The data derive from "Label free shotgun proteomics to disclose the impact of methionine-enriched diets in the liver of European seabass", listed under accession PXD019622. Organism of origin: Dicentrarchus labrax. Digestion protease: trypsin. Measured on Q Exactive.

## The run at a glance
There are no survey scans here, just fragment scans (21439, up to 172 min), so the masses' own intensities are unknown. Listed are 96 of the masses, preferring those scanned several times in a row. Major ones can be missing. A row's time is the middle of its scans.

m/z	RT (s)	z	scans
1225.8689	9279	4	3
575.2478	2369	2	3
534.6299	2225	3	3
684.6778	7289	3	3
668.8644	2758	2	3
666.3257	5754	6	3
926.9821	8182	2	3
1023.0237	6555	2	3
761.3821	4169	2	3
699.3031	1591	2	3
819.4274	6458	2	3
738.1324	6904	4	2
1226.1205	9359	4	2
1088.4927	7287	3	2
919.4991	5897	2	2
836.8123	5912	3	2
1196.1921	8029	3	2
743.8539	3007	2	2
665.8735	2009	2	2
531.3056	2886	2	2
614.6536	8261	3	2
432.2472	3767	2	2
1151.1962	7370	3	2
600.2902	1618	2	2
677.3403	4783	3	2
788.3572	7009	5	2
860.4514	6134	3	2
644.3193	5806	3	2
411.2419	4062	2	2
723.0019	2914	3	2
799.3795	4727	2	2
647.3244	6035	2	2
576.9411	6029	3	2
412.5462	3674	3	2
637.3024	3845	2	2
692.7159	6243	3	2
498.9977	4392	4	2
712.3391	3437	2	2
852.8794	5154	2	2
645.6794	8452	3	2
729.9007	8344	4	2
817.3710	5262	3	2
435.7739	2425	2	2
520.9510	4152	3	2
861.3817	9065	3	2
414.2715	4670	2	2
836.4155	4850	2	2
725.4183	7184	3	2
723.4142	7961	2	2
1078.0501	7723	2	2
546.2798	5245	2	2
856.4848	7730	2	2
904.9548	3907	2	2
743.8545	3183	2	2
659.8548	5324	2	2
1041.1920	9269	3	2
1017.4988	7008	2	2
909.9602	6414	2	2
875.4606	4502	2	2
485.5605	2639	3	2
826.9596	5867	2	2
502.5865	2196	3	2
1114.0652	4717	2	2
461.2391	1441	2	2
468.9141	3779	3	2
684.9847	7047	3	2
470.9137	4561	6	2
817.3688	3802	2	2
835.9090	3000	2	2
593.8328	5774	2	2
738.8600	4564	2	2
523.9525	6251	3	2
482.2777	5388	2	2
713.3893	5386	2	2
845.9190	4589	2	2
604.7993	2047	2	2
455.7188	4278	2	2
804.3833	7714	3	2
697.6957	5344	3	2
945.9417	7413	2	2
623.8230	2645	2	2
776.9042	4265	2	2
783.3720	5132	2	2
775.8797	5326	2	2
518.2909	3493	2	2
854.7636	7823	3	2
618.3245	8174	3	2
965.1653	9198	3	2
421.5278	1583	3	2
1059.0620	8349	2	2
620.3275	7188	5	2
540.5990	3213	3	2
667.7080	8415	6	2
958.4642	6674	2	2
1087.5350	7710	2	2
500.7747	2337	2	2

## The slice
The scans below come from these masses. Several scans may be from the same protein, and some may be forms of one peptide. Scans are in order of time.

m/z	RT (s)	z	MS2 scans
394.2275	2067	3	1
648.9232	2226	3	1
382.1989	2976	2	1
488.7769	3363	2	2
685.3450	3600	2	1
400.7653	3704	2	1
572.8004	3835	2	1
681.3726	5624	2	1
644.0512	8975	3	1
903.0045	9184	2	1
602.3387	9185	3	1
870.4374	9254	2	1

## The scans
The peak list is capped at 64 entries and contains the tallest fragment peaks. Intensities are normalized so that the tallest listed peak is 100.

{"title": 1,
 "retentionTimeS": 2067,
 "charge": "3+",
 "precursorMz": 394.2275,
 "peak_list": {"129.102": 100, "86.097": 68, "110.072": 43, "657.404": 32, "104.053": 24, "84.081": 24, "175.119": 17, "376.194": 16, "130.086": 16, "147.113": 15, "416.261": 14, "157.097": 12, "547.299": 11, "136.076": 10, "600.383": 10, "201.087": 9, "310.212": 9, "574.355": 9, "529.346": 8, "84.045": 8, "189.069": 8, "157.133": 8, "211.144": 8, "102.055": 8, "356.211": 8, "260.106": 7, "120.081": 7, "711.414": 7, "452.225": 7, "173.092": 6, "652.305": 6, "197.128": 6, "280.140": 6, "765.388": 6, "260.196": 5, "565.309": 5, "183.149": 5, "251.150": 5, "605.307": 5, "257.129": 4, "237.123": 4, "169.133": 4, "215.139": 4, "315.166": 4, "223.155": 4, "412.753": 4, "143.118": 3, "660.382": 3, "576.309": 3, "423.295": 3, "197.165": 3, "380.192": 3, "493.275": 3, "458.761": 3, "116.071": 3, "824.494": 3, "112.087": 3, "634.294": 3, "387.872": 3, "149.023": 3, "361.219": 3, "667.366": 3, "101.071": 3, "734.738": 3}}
Assignment: QLDLHSQVIK - 99%
Protein: Myomesin 2a (myom2a, A0A8C4HZV0)
Fragment matches: imm. Q-NH3 at 84.045, imm. K-NH3 at 84.081, imm. L/I at 86.097, a1 at 101.071, imm. H at 110.072, y1-H2O at 129.102, y1-NH3 at 130.086, y1 at 147.113, y2 at 260.196, internal-SQV at 315.166, y6(2+) at 356.211, y7(2+) at 412.753, internal-HSQV at 452.225, y5 at 574.355, y6 at 711.414, y7 at 824.494
Probable second peptide in the scan: HEILLSQSVR/3 at m/z 394.56, with y1 at 175.119, y3 at 361.219, b3 at 380.192, b4 at 493.275, y5 at 576.309

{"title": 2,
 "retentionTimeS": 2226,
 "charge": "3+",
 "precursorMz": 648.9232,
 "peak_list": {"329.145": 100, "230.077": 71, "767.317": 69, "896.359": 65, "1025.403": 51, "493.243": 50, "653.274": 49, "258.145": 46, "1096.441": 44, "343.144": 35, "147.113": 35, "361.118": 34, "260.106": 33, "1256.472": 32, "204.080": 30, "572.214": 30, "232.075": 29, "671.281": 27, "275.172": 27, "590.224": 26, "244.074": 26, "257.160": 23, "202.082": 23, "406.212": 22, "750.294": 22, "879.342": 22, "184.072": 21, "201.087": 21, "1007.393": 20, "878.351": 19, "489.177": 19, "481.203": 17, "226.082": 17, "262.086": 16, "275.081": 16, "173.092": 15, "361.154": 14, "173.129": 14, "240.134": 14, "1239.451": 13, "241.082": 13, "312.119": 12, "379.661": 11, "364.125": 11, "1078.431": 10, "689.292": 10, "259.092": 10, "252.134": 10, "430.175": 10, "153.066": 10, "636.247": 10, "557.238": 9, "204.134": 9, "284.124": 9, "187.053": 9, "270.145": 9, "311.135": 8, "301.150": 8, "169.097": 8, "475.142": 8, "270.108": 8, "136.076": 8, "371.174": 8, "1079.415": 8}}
Assignment: NDVC[Carbamidomethyl]TVC[Carbamidomethyl]AEENC[Carbamidomethyl]SMQK - 99%
Protein: NTR domain-containing protein (A0A8C4F0G1)
Fragment matches: y1 at 147.113, internal-AE-CO at 173.092, internal-AE at 201.087, a2 at 202.082, internal-C[Carbamidomethyl]A-CO at 204.080, b2 at 230.077, internal-C[Carbamidomethyl]A at 232.075, internal-EE-H2O at 241.082, internal-C[Carbamidomethyl]T-H2O at 244.074, y2-H2O at 257.160, y2-NH3 at 258.145, internal-EE at 259.092, internal-VC[Carbamidomethyl] at 260.106, internal-C[Carbamidomethyl]T at 262.086, internal-NC[Carbamidomethyl] at 275.081, y2 at 275.172, a3 at 301.150, b3-H2O at 311.135, b3-NH3 at 312.119, b3 at 329.145, internal-VC[Carbamidomethyl]T-H2O at 343.144, internal-C[Carbamidomethyl]AE at 361.118, internal-VC[Carbamidomethyl]T at 361.154, y3 at 406.212, b4 at 489.177, y4 at 493.243, b5-H2O at 572.214, b5 at 590.224, y5-NH3 at 636.247, y5 at 653.274, b6-H2O at 671.281, b6 at 689.292, y6-NH3 at 750.294, y6 at 767.317, y7-H2O at 878.351, y7 at 896.359, y8-H2O at 1007.393, y8 at 1025.403, y9-H2O at 1078.431, y9-NH3 at 1079.415, y9 at 1096.441, y10-NH3 at 1239.451, y10 at 1256.472

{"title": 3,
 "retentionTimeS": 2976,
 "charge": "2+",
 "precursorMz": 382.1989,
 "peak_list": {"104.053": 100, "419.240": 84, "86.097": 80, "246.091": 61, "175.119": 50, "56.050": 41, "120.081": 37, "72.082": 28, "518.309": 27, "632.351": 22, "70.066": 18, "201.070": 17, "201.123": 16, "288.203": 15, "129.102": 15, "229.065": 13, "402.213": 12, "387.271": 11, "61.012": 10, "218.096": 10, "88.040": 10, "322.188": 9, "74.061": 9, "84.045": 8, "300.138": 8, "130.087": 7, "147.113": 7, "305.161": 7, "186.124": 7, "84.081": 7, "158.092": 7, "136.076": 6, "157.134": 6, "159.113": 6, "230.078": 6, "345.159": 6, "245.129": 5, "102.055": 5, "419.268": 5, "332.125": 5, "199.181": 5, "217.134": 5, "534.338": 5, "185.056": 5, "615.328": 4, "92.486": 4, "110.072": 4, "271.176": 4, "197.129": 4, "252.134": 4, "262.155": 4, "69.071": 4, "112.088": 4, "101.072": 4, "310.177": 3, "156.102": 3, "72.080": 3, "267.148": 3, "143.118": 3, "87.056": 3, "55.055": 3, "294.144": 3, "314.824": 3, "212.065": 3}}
Assignment: MGGVMLR - 90%
Protein: Glucocorticoid modulatory element binding protein 1 (gmeb1, A0A8C4F8J2)
Fragment matches: imm. V at 72.082, imm. L/I at 86.097, imm. M at 104.053, imm. R-NH3 at 112.088, y1-NH3 at 158.092, y1 at 175.119, a3 at 218.096, b3 at 246.091, y2-NH3 at 271.176, y2 at 288.203, b4 at 345.159, y3-NH3 at 402.213, y3 at 419.240, y4 at 518.309, y6-NH3 at 615.328, y6 at 632.351

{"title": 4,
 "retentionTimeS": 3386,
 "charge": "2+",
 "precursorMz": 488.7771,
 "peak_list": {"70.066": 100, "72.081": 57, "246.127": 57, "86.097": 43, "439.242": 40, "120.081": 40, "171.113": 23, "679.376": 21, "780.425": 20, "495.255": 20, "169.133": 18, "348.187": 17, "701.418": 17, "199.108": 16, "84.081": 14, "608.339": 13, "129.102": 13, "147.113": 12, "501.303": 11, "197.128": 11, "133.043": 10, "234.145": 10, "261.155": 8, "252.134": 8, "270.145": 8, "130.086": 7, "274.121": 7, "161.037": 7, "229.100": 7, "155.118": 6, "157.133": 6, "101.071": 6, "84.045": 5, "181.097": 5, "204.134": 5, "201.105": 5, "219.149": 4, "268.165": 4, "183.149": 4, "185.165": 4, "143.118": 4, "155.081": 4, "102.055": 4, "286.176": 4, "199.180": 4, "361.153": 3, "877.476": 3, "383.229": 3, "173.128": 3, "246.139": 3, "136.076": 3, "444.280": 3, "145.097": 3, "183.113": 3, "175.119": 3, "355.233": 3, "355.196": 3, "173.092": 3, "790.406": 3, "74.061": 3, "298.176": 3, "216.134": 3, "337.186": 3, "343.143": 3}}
Assignment: VPTALFSGGK - 99%
Protein: Lipase (lipf, A0A8P4GRT7)
Fragment matches: imm. P at 70.066, imm. V at 72.081, imm. T at 74.061, imm. K-NH3 at 84.081, imm. L/I at 86.097, imm. F at 120.081, y1-H2O at 129.102, y1-NH3 at 130.086, internal-TA-CO at 145.097, y1 at 147.113, internal-TA-H2O at 155.081, a2 at 169.133, internal-PT-CO at 171.113, internal-TA at 173.092, internal-PT-H2O at 181.097, b2 at 197.128, internal-PT at 199.108, y2 at 204.134, internal-PTA-H2O at 252.134, y3 at 261.155, internal-TAL-H2O at 268.165, internal-PTA at 270.145, internal-TAL at 286.176, b3 at 298.176, y4 at 348.187, internal-PTAL at 383.229, y9(2+) at 439.242, y5 at 495.255, y6 at 608.339, y7 at 679.376, y8 at 780.425, y9 at 877.476

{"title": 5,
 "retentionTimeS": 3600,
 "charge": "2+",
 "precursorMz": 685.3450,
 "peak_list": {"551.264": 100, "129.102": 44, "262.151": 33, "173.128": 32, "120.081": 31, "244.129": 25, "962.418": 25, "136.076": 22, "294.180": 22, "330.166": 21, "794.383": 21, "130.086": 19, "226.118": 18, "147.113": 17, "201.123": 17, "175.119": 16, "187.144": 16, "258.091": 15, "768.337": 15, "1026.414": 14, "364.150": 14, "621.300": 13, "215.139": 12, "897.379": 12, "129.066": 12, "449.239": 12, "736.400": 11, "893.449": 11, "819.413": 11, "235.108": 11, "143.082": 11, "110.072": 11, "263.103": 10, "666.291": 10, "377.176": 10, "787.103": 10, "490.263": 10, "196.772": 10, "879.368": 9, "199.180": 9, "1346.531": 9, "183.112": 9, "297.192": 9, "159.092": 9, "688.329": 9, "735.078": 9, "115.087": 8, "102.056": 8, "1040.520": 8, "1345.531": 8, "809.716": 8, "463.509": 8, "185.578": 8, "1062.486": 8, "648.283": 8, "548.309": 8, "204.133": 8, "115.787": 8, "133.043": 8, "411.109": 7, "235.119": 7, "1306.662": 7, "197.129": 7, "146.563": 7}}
Assignment: LTDFVKDPC[Carbamidomethyl]FK - 99%
Protein: 26S proteasome non-ATPase regulatory subunit 13 (psmd13, A0A8P4KGT8)
Fragment matches: imm. F at 120.081, y1-H2O at 129.102, y1-NH3 at 130.086, imm. C(cam) at 133.043, y1 at 147.113, a2 at 187.144, b2-H2O at 197.129, b2 at 215.139, y2 at 294.180, b3 at 330.166, internal-TDF at 364.150, internal-DFVK at 490.263, y4 at 551.264, y5-H2O at 648.283, y5 at 666.291, y6 at 794.383, b7 at 819.413, y7 at 893.449, y8 at 1040.520

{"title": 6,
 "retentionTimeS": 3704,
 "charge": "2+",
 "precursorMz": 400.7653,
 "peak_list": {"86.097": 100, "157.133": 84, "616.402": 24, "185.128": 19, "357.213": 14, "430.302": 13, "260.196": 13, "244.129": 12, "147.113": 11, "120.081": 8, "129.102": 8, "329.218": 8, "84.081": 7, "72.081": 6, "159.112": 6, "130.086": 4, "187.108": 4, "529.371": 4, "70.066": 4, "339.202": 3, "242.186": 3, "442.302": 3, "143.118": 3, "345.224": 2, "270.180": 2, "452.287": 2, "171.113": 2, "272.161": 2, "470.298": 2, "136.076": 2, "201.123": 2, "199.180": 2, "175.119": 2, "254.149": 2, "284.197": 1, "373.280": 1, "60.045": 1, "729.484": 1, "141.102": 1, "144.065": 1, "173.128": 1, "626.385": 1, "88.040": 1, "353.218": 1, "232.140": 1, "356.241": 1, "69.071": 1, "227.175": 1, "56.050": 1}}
Assignment: ALSVGLIK - 99%
Protein: 26S proteasome non-ATPase regulatory subunit 13 (psmd13, A0A8P4KGT8)
Fragment matches: imm. S at 60.045, imm. V at 72.081, imm. K-NH3 at 84.081, imm. L/I at 86.097, y1-H2O at 129.102, y1-NH3 at 130.086, internal-GL-CO at 143.118, y1 at 147.113, a2 at 157.133, internal-SV-CO at 159.112, internal-GL at 171.113, internal-LS-CO at 173.128, b2 at 185.128, internal-SV at 187.108, internal-LI-CO at 199.180, internal-LS at 201.123, internal-LI at 227.175, y2-H2O at 242.186, internal-SVG at 244.129, b3-H2O at 254.149, y2 at 260.196, internal-VGL at 270.180, b3 at 272.161, internal-GLI at 284.197, b4-H2O at 353.218, y7-H2O(2+) at 356.241, internal-LSVG at 357.213, y3 at 373.280, y4 at 430.302, y5 at 529.371, y6 at 616.402, y7 at 729.484

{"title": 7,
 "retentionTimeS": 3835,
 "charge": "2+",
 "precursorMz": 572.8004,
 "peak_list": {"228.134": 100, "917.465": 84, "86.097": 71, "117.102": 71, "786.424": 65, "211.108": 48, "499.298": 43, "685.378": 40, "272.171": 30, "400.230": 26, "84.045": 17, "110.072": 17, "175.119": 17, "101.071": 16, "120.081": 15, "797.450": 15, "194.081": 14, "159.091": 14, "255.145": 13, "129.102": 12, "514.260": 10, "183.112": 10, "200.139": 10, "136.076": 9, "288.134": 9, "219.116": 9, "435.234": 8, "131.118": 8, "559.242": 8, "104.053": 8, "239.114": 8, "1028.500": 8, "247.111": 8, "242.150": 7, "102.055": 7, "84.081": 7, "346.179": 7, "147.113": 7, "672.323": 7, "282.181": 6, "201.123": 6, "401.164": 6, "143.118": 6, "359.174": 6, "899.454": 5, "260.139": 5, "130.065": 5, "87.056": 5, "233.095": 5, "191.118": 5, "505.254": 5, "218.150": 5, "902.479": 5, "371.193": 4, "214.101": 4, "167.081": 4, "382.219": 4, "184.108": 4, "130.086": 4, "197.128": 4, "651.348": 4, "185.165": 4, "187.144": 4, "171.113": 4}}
Assignment: VQMTWVQPR - 99%
Protein: 26S proteasome non-ATPase regulatory subunit 13 (psmd13, A0A8P4KGT8)
Fragment matches: imm. Q-NH3 at 84.045, imm. Q at 101.071, imm. M at 104.053, imm. W at 159.091, y1 at 175.119, a2 at 200.139, b2-NH3 at 211.108, b2 at 228.134, internal-MT at 233.095, y2-NH3 at 255.145, internal-TW-CO at 260.139, y2 at 272.171, internal-TW at 288.134, b3 at 359.174, y3-H2O at 382.219, y3 at 400.230, y4 at 499.298, y8-H2O(2+) at 514.260, y5 at 685.378, y6 at 786.424, y7-H2O at 899.454, y7 at 917.465, y8-NH3 at 1028.500

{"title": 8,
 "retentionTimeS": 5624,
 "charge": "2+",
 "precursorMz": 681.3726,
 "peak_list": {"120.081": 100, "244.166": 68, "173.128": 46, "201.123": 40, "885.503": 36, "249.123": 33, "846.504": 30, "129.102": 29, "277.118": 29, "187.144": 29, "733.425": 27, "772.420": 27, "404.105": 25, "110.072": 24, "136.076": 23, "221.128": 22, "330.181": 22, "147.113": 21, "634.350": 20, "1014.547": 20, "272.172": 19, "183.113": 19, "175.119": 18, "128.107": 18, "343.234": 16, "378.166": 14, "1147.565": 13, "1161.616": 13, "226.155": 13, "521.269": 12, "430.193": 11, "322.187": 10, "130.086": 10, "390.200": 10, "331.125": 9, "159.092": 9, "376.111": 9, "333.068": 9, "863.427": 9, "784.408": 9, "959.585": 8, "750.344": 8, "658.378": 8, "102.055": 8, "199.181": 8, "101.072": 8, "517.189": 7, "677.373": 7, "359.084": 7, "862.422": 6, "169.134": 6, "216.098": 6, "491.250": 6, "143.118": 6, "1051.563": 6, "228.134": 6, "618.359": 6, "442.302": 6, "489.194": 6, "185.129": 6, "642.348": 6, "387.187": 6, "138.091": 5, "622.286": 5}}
Assignment: VTFELNTDVVPK - 99%
Protein: Peptidyl-prolyl cis-trans isomerase (LOC127373105, A0A8C4HRW5)
Fragment matches: imm. E at 102.055, imm. F at 120.081, y1-H2O at 129.102, y1-NH3 at 130.086, y1 at 147.113, a2 at 173.128, b2-H2O at 183.113, b2 at 201.123, internal-NT at 216.098, internal-TF-CO at 221.128, y2-H2O at 226.155, internal-LN at 228.134, y2 at 244.166, internal-TF at 249.123, internal-FE at 277.118, b3-H2O at 330.181, internal-NTD at 331.125, y3 at 343.234, internal-TFE at 378.166, internal-FEL at 390.200, internal-NTDV at 430.193, y4 at 442.302, internal-TFEL at 491.250, y6 at 658.378, y7 at 772.420, y8 at 885.503, y9 at 1014.547, y10 at 1161.616

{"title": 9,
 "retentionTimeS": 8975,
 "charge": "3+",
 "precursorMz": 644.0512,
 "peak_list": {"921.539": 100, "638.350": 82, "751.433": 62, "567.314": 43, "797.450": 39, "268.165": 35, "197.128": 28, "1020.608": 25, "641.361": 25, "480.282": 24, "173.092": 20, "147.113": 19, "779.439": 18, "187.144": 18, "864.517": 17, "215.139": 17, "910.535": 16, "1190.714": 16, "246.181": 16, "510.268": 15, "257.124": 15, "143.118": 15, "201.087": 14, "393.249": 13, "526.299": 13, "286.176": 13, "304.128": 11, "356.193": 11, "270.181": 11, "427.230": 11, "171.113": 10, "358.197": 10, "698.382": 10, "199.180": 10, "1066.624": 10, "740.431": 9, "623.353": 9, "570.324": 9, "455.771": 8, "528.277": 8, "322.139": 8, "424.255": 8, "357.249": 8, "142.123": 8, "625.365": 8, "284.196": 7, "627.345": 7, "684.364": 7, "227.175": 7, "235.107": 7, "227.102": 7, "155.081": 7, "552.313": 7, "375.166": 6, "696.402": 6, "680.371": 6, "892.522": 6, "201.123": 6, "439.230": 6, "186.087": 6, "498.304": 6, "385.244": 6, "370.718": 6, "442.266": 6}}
Assignment: ITAVGGAAVGLVGLLASSFVK - 99%
Protein: Monocarboxylate transporter 10 (slc16a10, A0A8P4KS96)
Fragment matches: internal-AV-CO at 143.118, y1 at 147.113, internal-TA-H2O at 155.081, internal-AV at 171.113, internal-TA at 173.092, internal-GGA at 186.087, a2 at 187.144, y3(2+) at 197.128, internal-LL-CO at 199.180, b2 at 215.139, internal-LL at 227.175, internal-SF at 235.107, y2 at 246.181, internal-GGAA at 257.124, b3-H2O at 268.165, internal-VGL at 270.181, internal-GLL at 284.196, b3 at 286.176, internal-SSF-H2O at 304.128, internal-SSF at 322.139, a4 at 357.249, b4 at 385.244, y3 at 393.249, b5-H2O at 424.255, b5 at 442.266, y4 at 480.282, b7-H2O at 552.313, y5 at 567.314, b7 at 570.324, b8-H2O at 623.353, y6 at 638.350, b8 at 641.361, b9 at 740.431, y7 at 751.433, b10-H2O at 779.439, b10 at 797.450, y8 at 864.517, b11-H2O at 892.522, b11 at 910.535, y9 at 921.539, y10 at 1020.608, b13 at 1066.624, y12 at 1190.714

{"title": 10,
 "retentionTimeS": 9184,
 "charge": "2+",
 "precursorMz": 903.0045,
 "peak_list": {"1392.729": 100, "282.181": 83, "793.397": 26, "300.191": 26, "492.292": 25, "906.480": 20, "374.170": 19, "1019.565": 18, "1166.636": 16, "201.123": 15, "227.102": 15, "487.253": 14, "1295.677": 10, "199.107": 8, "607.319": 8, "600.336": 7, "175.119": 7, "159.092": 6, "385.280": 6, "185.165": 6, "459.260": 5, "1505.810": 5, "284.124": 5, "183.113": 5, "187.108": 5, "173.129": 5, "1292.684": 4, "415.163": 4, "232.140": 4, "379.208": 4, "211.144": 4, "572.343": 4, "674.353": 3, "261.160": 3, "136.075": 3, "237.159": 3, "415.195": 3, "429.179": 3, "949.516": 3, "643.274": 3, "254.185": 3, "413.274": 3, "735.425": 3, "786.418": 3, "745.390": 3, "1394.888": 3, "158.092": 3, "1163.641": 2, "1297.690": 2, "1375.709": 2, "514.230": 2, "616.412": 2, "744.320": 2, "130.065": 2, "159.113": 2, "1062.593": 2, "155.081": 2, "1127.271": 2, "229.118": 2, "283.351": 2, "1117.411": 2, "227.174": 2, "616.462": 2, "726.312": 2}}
Assignment: LSVLPEFLIWDLFGR - 99%
Protein: Lipase (lipf, A0A8P4GRT7)
Fragment matches: y1-NH3 at 158.092, imm. W at 159.092, internal-SV-CO at 159.113, a2 at 173.129, y1 at 175.119, b2-H2O at 183.113, internal-SV at 187.108, internal-PE-CO at 199.107, b2 at 201.123, internal-LP at 211.144, internal-PE at 227.102, internal-LI at 227.174, internal-DL at 229.118, y2 at 232.140, internal-FL at 261.160, b3-H2O at 282.181, b3 at 300.191, internal-PEF at 374.170, y3 at 379.208, a4 at 385.280, b4 at 413.274, internal-IWD at 415.195, internal-LPEF at 487.253, y4 at 492.292, internal-PEFLI at 600.336, y5 at 607.319, internal-PEFLIW at 786.418, y6 at 793.397, y7 at 906.480, y8 at 1019.565, y9 at 1166.636, y10 at 1295.677, y11-NH3 at 1375.709, y11 at 1392.729, y12 at 1505.810

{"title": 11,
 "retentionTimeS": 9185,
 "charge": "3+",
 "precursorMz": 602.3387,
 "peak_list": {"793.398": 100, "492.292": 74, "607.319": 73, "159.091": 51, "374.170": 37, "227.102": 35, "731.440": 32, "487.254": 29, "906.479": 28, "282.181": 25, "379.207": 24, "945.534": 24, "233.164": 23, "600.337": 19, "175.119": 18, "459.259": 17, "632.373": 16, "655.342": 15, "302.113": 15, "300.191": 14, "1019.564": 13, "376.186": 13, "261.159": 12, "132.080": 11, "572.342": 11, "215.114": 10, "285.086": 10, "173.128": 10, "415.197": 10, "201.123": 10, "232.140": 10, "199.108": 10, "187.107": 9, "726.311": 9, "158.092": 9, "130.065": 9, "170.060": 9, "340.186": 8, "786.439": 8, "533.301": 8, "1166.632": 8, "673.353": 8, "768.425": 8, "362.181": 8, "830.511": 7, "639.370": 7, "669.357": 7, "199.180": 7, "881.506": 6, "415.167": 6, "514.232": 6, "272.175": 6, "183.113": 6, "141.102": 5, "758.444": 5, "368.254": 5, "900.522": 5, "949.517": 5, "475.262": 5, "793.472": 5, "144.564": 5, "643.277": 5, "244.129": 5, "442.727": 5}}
Same neutral mass as scan 10, in a different charge state and at about the same time. Shared peaks include scan 10's y2, y3, y4, y5, y6, y7, y8 and y9.
Assignment: LSVLPEFLIWDLFGR - 99%
Protein: Lipase (lipf, A0A8P4GRT7)
Fragment matches: y1-NH3 at 158.092, imm. W at 159.091, a2 at 173.128, y1 at 175.119, b2-H2O at 183.113, internal-SV at 187.107, internal-PE-CO at 199.108, b2 at 201.123, y2-NH3 at 215.114, internal-PE at 227.102, y2 at 232.140, internal-FL-CO at 233.164, internal-FL at 261.159, b3-H2O at 282.181, b3 at 300.191, internal-WD at 302.113, internal-LPE at 340.186, y3-NH3 at 362.181, internal-PEF at 374.170, internal-DLF at 376.186, y3 at 379.207, internal-IWD at 415.197, y4-NH3 at 475.262, internal-LPEF at 487.254, y4 at 492.292, internal-PEFLI at 600.337, y5 at 607.319, b6 at 639.370, a7 at 758.444, b7-H2O at 768.425, b7 at 786.439, y6 at 793.398, b8-H2O at 881.506, y7 at 906.479, y8 at 1019.564, y9 at 1166.632

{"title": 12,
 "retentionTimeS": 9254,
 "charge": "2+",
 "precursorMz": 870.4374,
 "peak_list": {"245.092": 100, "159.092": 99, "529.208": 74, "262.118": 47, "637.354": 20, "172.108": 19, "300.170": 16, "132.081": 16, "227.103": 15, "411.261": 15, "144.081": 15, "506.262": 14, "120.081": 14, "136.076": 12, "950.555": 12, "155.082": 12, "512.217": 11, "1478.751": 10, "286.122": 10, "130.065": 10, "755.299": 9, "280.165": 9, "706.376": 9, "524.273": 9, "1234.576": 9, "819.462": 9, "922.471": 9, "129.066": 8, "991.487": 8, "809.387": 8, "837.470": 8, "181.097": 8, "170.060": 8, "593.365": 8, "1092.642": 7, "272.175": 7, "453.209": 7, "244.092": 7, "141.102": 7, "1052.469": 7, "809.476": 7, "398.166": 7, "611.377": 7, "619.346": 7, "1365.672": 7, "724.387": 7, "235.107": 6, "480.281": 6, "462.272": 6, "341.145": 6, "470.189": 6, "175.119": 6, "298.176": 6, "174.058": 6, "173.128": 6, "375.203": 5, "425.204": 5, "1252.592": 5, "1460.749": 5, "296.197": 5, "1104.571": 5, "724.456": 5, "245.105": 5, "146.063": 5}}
Assignment: no peptide assigned

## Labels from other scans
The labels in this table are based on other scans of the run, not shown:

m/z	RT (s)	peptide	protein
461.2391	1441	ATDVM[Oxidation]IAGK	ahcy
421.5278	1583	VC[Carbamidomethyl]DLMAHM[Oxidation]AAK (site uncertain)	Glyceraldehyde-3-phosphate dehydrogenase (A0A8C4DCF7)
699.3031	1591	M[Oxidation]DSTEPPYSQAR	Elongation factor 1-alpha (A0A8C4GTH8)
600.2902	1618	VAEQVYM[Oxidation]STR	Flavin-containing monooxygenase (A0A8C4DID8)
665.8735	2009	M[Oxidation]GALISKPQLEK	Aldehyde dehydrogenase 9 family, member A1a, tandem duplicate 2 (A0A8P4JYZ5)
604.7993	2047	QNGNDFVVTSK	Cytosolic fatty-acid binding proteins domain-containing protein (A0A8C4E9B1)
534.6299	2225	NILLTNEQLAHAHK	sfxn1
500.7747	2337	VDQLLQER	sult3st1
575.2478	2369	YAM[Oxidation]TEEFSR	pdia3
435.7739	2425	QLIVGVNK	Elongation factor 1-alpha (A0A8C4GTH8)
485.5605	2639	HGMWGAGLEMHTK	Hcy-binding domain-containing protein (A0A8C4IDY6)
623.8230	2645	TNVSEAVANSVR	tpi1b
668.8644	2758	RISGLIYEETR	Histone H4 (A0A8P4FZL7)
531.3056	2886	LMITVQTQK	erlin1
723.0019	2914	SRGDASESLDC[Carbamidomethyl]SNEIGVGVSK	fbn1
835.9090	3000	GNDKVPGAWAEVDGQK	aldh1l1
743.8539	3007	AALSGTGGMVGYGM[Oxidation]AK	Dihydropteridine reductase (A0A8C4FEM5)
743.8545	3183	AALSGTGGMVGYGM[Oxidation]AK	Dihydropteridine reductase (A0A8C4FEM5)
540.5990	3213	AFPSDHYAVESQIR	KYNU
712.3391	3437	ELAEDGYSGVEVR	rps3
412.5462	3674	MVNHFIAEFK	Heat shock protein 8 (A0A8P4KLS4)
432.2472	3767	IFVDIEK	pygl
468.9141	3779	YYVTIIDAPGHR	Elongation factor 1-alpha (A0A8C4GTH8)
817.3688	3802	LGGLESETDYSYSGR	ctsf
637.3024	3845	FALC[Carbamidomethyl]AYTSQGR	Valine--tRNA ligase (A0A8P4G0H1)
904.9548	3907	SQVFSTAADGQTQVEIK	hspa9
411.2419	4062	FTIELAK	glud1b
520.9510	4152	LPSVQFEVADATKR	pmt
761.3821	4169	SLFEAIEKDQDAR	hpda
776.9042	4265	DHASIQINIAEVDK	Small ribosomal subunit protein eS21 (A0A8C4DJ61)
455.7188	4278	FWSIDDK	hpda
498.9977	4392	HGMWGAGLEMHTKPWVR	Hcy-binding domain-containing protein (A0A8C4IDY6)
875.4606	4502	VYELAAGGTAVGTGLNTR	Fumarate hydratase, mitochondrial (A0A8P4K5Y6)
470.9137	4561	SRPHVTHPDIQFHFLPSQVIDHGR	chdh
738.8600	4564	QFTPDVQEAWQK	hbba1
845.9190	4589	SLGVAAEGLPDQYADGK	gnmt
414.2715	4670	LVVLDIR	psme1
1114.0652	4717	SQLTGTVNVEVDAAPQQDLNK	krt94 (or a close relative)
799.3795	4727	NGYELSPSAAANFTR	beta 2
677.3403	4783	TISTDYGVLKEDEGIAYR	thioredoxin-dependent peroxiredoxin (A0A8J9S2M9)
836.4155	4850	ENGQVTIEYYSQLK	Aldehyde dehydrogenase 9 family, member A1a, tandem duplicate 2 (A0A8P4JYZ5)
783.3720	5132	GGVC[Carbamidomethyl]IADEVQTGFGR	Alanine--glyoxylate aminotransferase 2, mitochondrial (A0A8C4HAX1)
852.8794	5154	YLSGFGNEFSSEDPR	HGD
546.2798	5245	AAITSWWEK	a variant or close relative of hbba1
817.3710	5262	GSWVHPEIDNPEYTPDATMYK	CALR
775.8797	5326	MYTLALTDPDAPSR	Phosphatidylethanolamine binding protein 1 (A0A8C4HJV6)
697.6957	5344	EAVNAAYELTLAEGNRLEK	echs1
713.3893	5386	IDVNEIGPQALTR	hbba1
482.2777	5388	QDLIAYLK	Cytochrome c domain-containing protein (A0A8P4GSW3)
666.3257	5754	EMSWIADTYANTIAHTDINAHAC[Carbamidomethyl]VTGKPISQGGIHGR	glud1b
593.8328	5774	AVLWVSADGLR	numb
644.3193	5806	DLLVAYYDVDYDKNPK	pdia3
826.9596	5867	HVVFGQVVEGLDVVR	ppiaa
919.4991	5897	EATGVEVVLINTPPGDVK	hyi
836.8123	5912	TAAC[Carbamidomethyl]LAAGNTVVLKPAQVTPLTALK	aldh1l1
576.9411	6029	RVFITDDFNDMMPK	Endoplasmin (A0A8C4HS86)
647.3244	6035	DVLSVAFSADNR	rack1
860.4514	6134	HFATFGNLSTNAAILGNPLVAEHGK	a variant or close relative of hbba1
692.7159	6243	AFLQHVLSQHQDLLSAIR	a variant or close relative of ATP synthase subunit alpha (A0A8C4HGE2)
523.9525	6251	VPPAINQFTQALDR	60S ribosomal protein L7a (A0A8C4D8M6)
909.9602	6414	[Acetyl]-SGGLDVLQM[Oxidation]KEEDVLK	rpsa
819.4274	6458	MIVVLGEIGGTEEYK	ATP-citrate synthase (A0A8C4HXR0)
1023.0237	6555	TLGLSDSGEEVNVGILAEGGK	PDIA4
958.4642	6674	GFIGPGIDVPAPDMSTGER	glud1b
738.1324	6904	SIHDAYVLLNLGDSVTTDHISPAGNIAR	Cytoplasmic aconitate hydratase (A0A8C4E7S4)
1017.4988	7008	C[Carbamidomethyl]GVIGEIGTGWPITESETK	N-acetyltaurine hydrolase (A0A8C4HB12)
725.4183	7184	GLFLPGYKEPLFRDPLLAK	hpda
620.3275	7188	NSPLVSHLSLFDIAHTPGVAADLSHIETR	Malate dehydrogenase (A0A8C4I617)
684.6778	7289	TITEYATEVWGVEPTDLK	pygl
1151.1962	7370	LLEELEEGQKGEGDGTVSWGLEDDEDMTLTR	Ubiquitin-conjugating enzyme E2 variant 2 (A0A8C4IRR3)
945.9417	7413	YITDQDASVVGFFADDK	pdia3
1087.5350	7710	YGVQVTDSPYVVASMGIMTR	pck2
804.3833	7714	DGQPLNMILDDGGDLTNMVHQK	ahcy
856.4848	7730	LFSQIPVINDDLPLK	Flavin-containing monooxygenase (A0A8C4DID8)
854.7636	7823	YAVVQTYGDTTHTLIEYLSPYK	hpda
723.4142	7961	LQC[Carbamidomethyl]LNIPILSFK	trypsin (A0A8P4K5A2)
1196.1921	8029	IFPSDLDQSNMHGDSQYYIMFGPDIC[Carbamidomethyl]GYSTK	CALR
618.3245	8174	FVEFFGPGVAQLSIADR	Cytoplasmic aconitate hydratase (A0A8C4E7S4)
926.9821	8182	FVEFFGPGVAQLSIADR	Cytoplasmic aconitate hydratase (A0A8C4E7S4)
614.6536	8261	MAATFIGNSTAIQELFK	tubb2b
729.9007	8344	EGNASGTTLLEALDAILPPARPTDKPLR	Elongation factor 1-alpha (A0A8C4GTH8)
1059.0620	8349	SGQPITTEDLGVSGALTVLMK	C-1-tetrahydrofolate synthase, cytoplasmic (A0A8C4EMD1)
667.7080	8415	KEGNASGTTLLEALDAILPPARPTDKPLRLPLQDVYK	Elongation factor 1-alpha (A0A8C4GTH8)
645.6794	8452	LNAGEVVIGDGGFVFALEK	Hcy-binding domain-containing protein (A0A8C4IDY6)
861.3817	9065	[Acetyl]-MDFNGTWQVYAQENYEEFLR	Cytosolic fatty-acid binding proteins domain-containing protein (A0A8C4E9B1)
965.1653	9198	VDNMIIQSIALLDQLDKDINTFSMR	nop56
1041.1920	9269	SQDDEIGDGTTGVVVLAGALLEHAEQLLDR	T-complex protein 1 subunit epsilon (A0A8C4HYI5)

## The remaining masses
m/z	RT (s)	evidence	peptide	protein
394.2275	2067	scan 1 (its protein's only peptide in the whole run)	QLDLHSQVIK	myom2a (rests on one peptide)
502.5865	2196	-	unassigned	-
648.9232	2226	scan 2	NDVC[Carbamidomethyl]TVC[Carbamidomethyl]AEENC[Carbamidomethyl]SMQK	NTR domain-containing protein (A0A8C4F0G1)
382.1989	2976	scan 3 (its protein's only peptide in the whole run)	MGGVMLR	gmeb1 (rests on one peptide)
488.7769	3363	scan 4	VPTALFSGGK	lipf
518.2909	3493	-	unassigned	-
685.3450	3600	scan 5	LTDFVKDPC[Carbamidomethyl]FK	psmd13
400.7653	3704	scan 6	ALSVGLIK	psmd13
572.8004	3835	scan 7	VQMTWVQPR	psmd13
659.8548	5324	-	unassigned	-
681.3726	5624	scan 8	VTFELNTDVVPK	Peptidyl-prolyl cis-trans isomerase (A0A8C4HRW5)
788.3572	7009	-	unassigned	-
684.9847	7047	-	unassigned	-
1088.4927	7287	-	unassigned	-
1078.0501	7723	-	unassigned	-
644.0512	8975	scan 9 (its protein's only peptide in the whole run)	ITAVGGAAVGLVGLLASSFVK	slc16a10 (rests on one peptide)
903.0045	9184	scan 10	LSVLPEFLIWDLFGR	lipf
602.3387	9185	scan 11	LSVLPEFLIWDLFGR	lipf
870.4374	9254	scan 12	unassigned	-
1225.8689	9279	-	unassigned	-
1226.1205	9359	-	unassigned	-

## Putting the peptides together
- Scans 4, 10 and 11: 2 peptides of Lipase (lipf, A0A8P4GRT7). These scans cover residues 226-240 and 344-353 of its 407 residues.
- Scans 5, 6 and 7: 3 peptides of 26S proteasome non-ATPase regulatory subunit 13 (psmd13, A0A8P4KGT8). These scans cover residues 43-53, 316-323 and 333-341 of its 378 residues.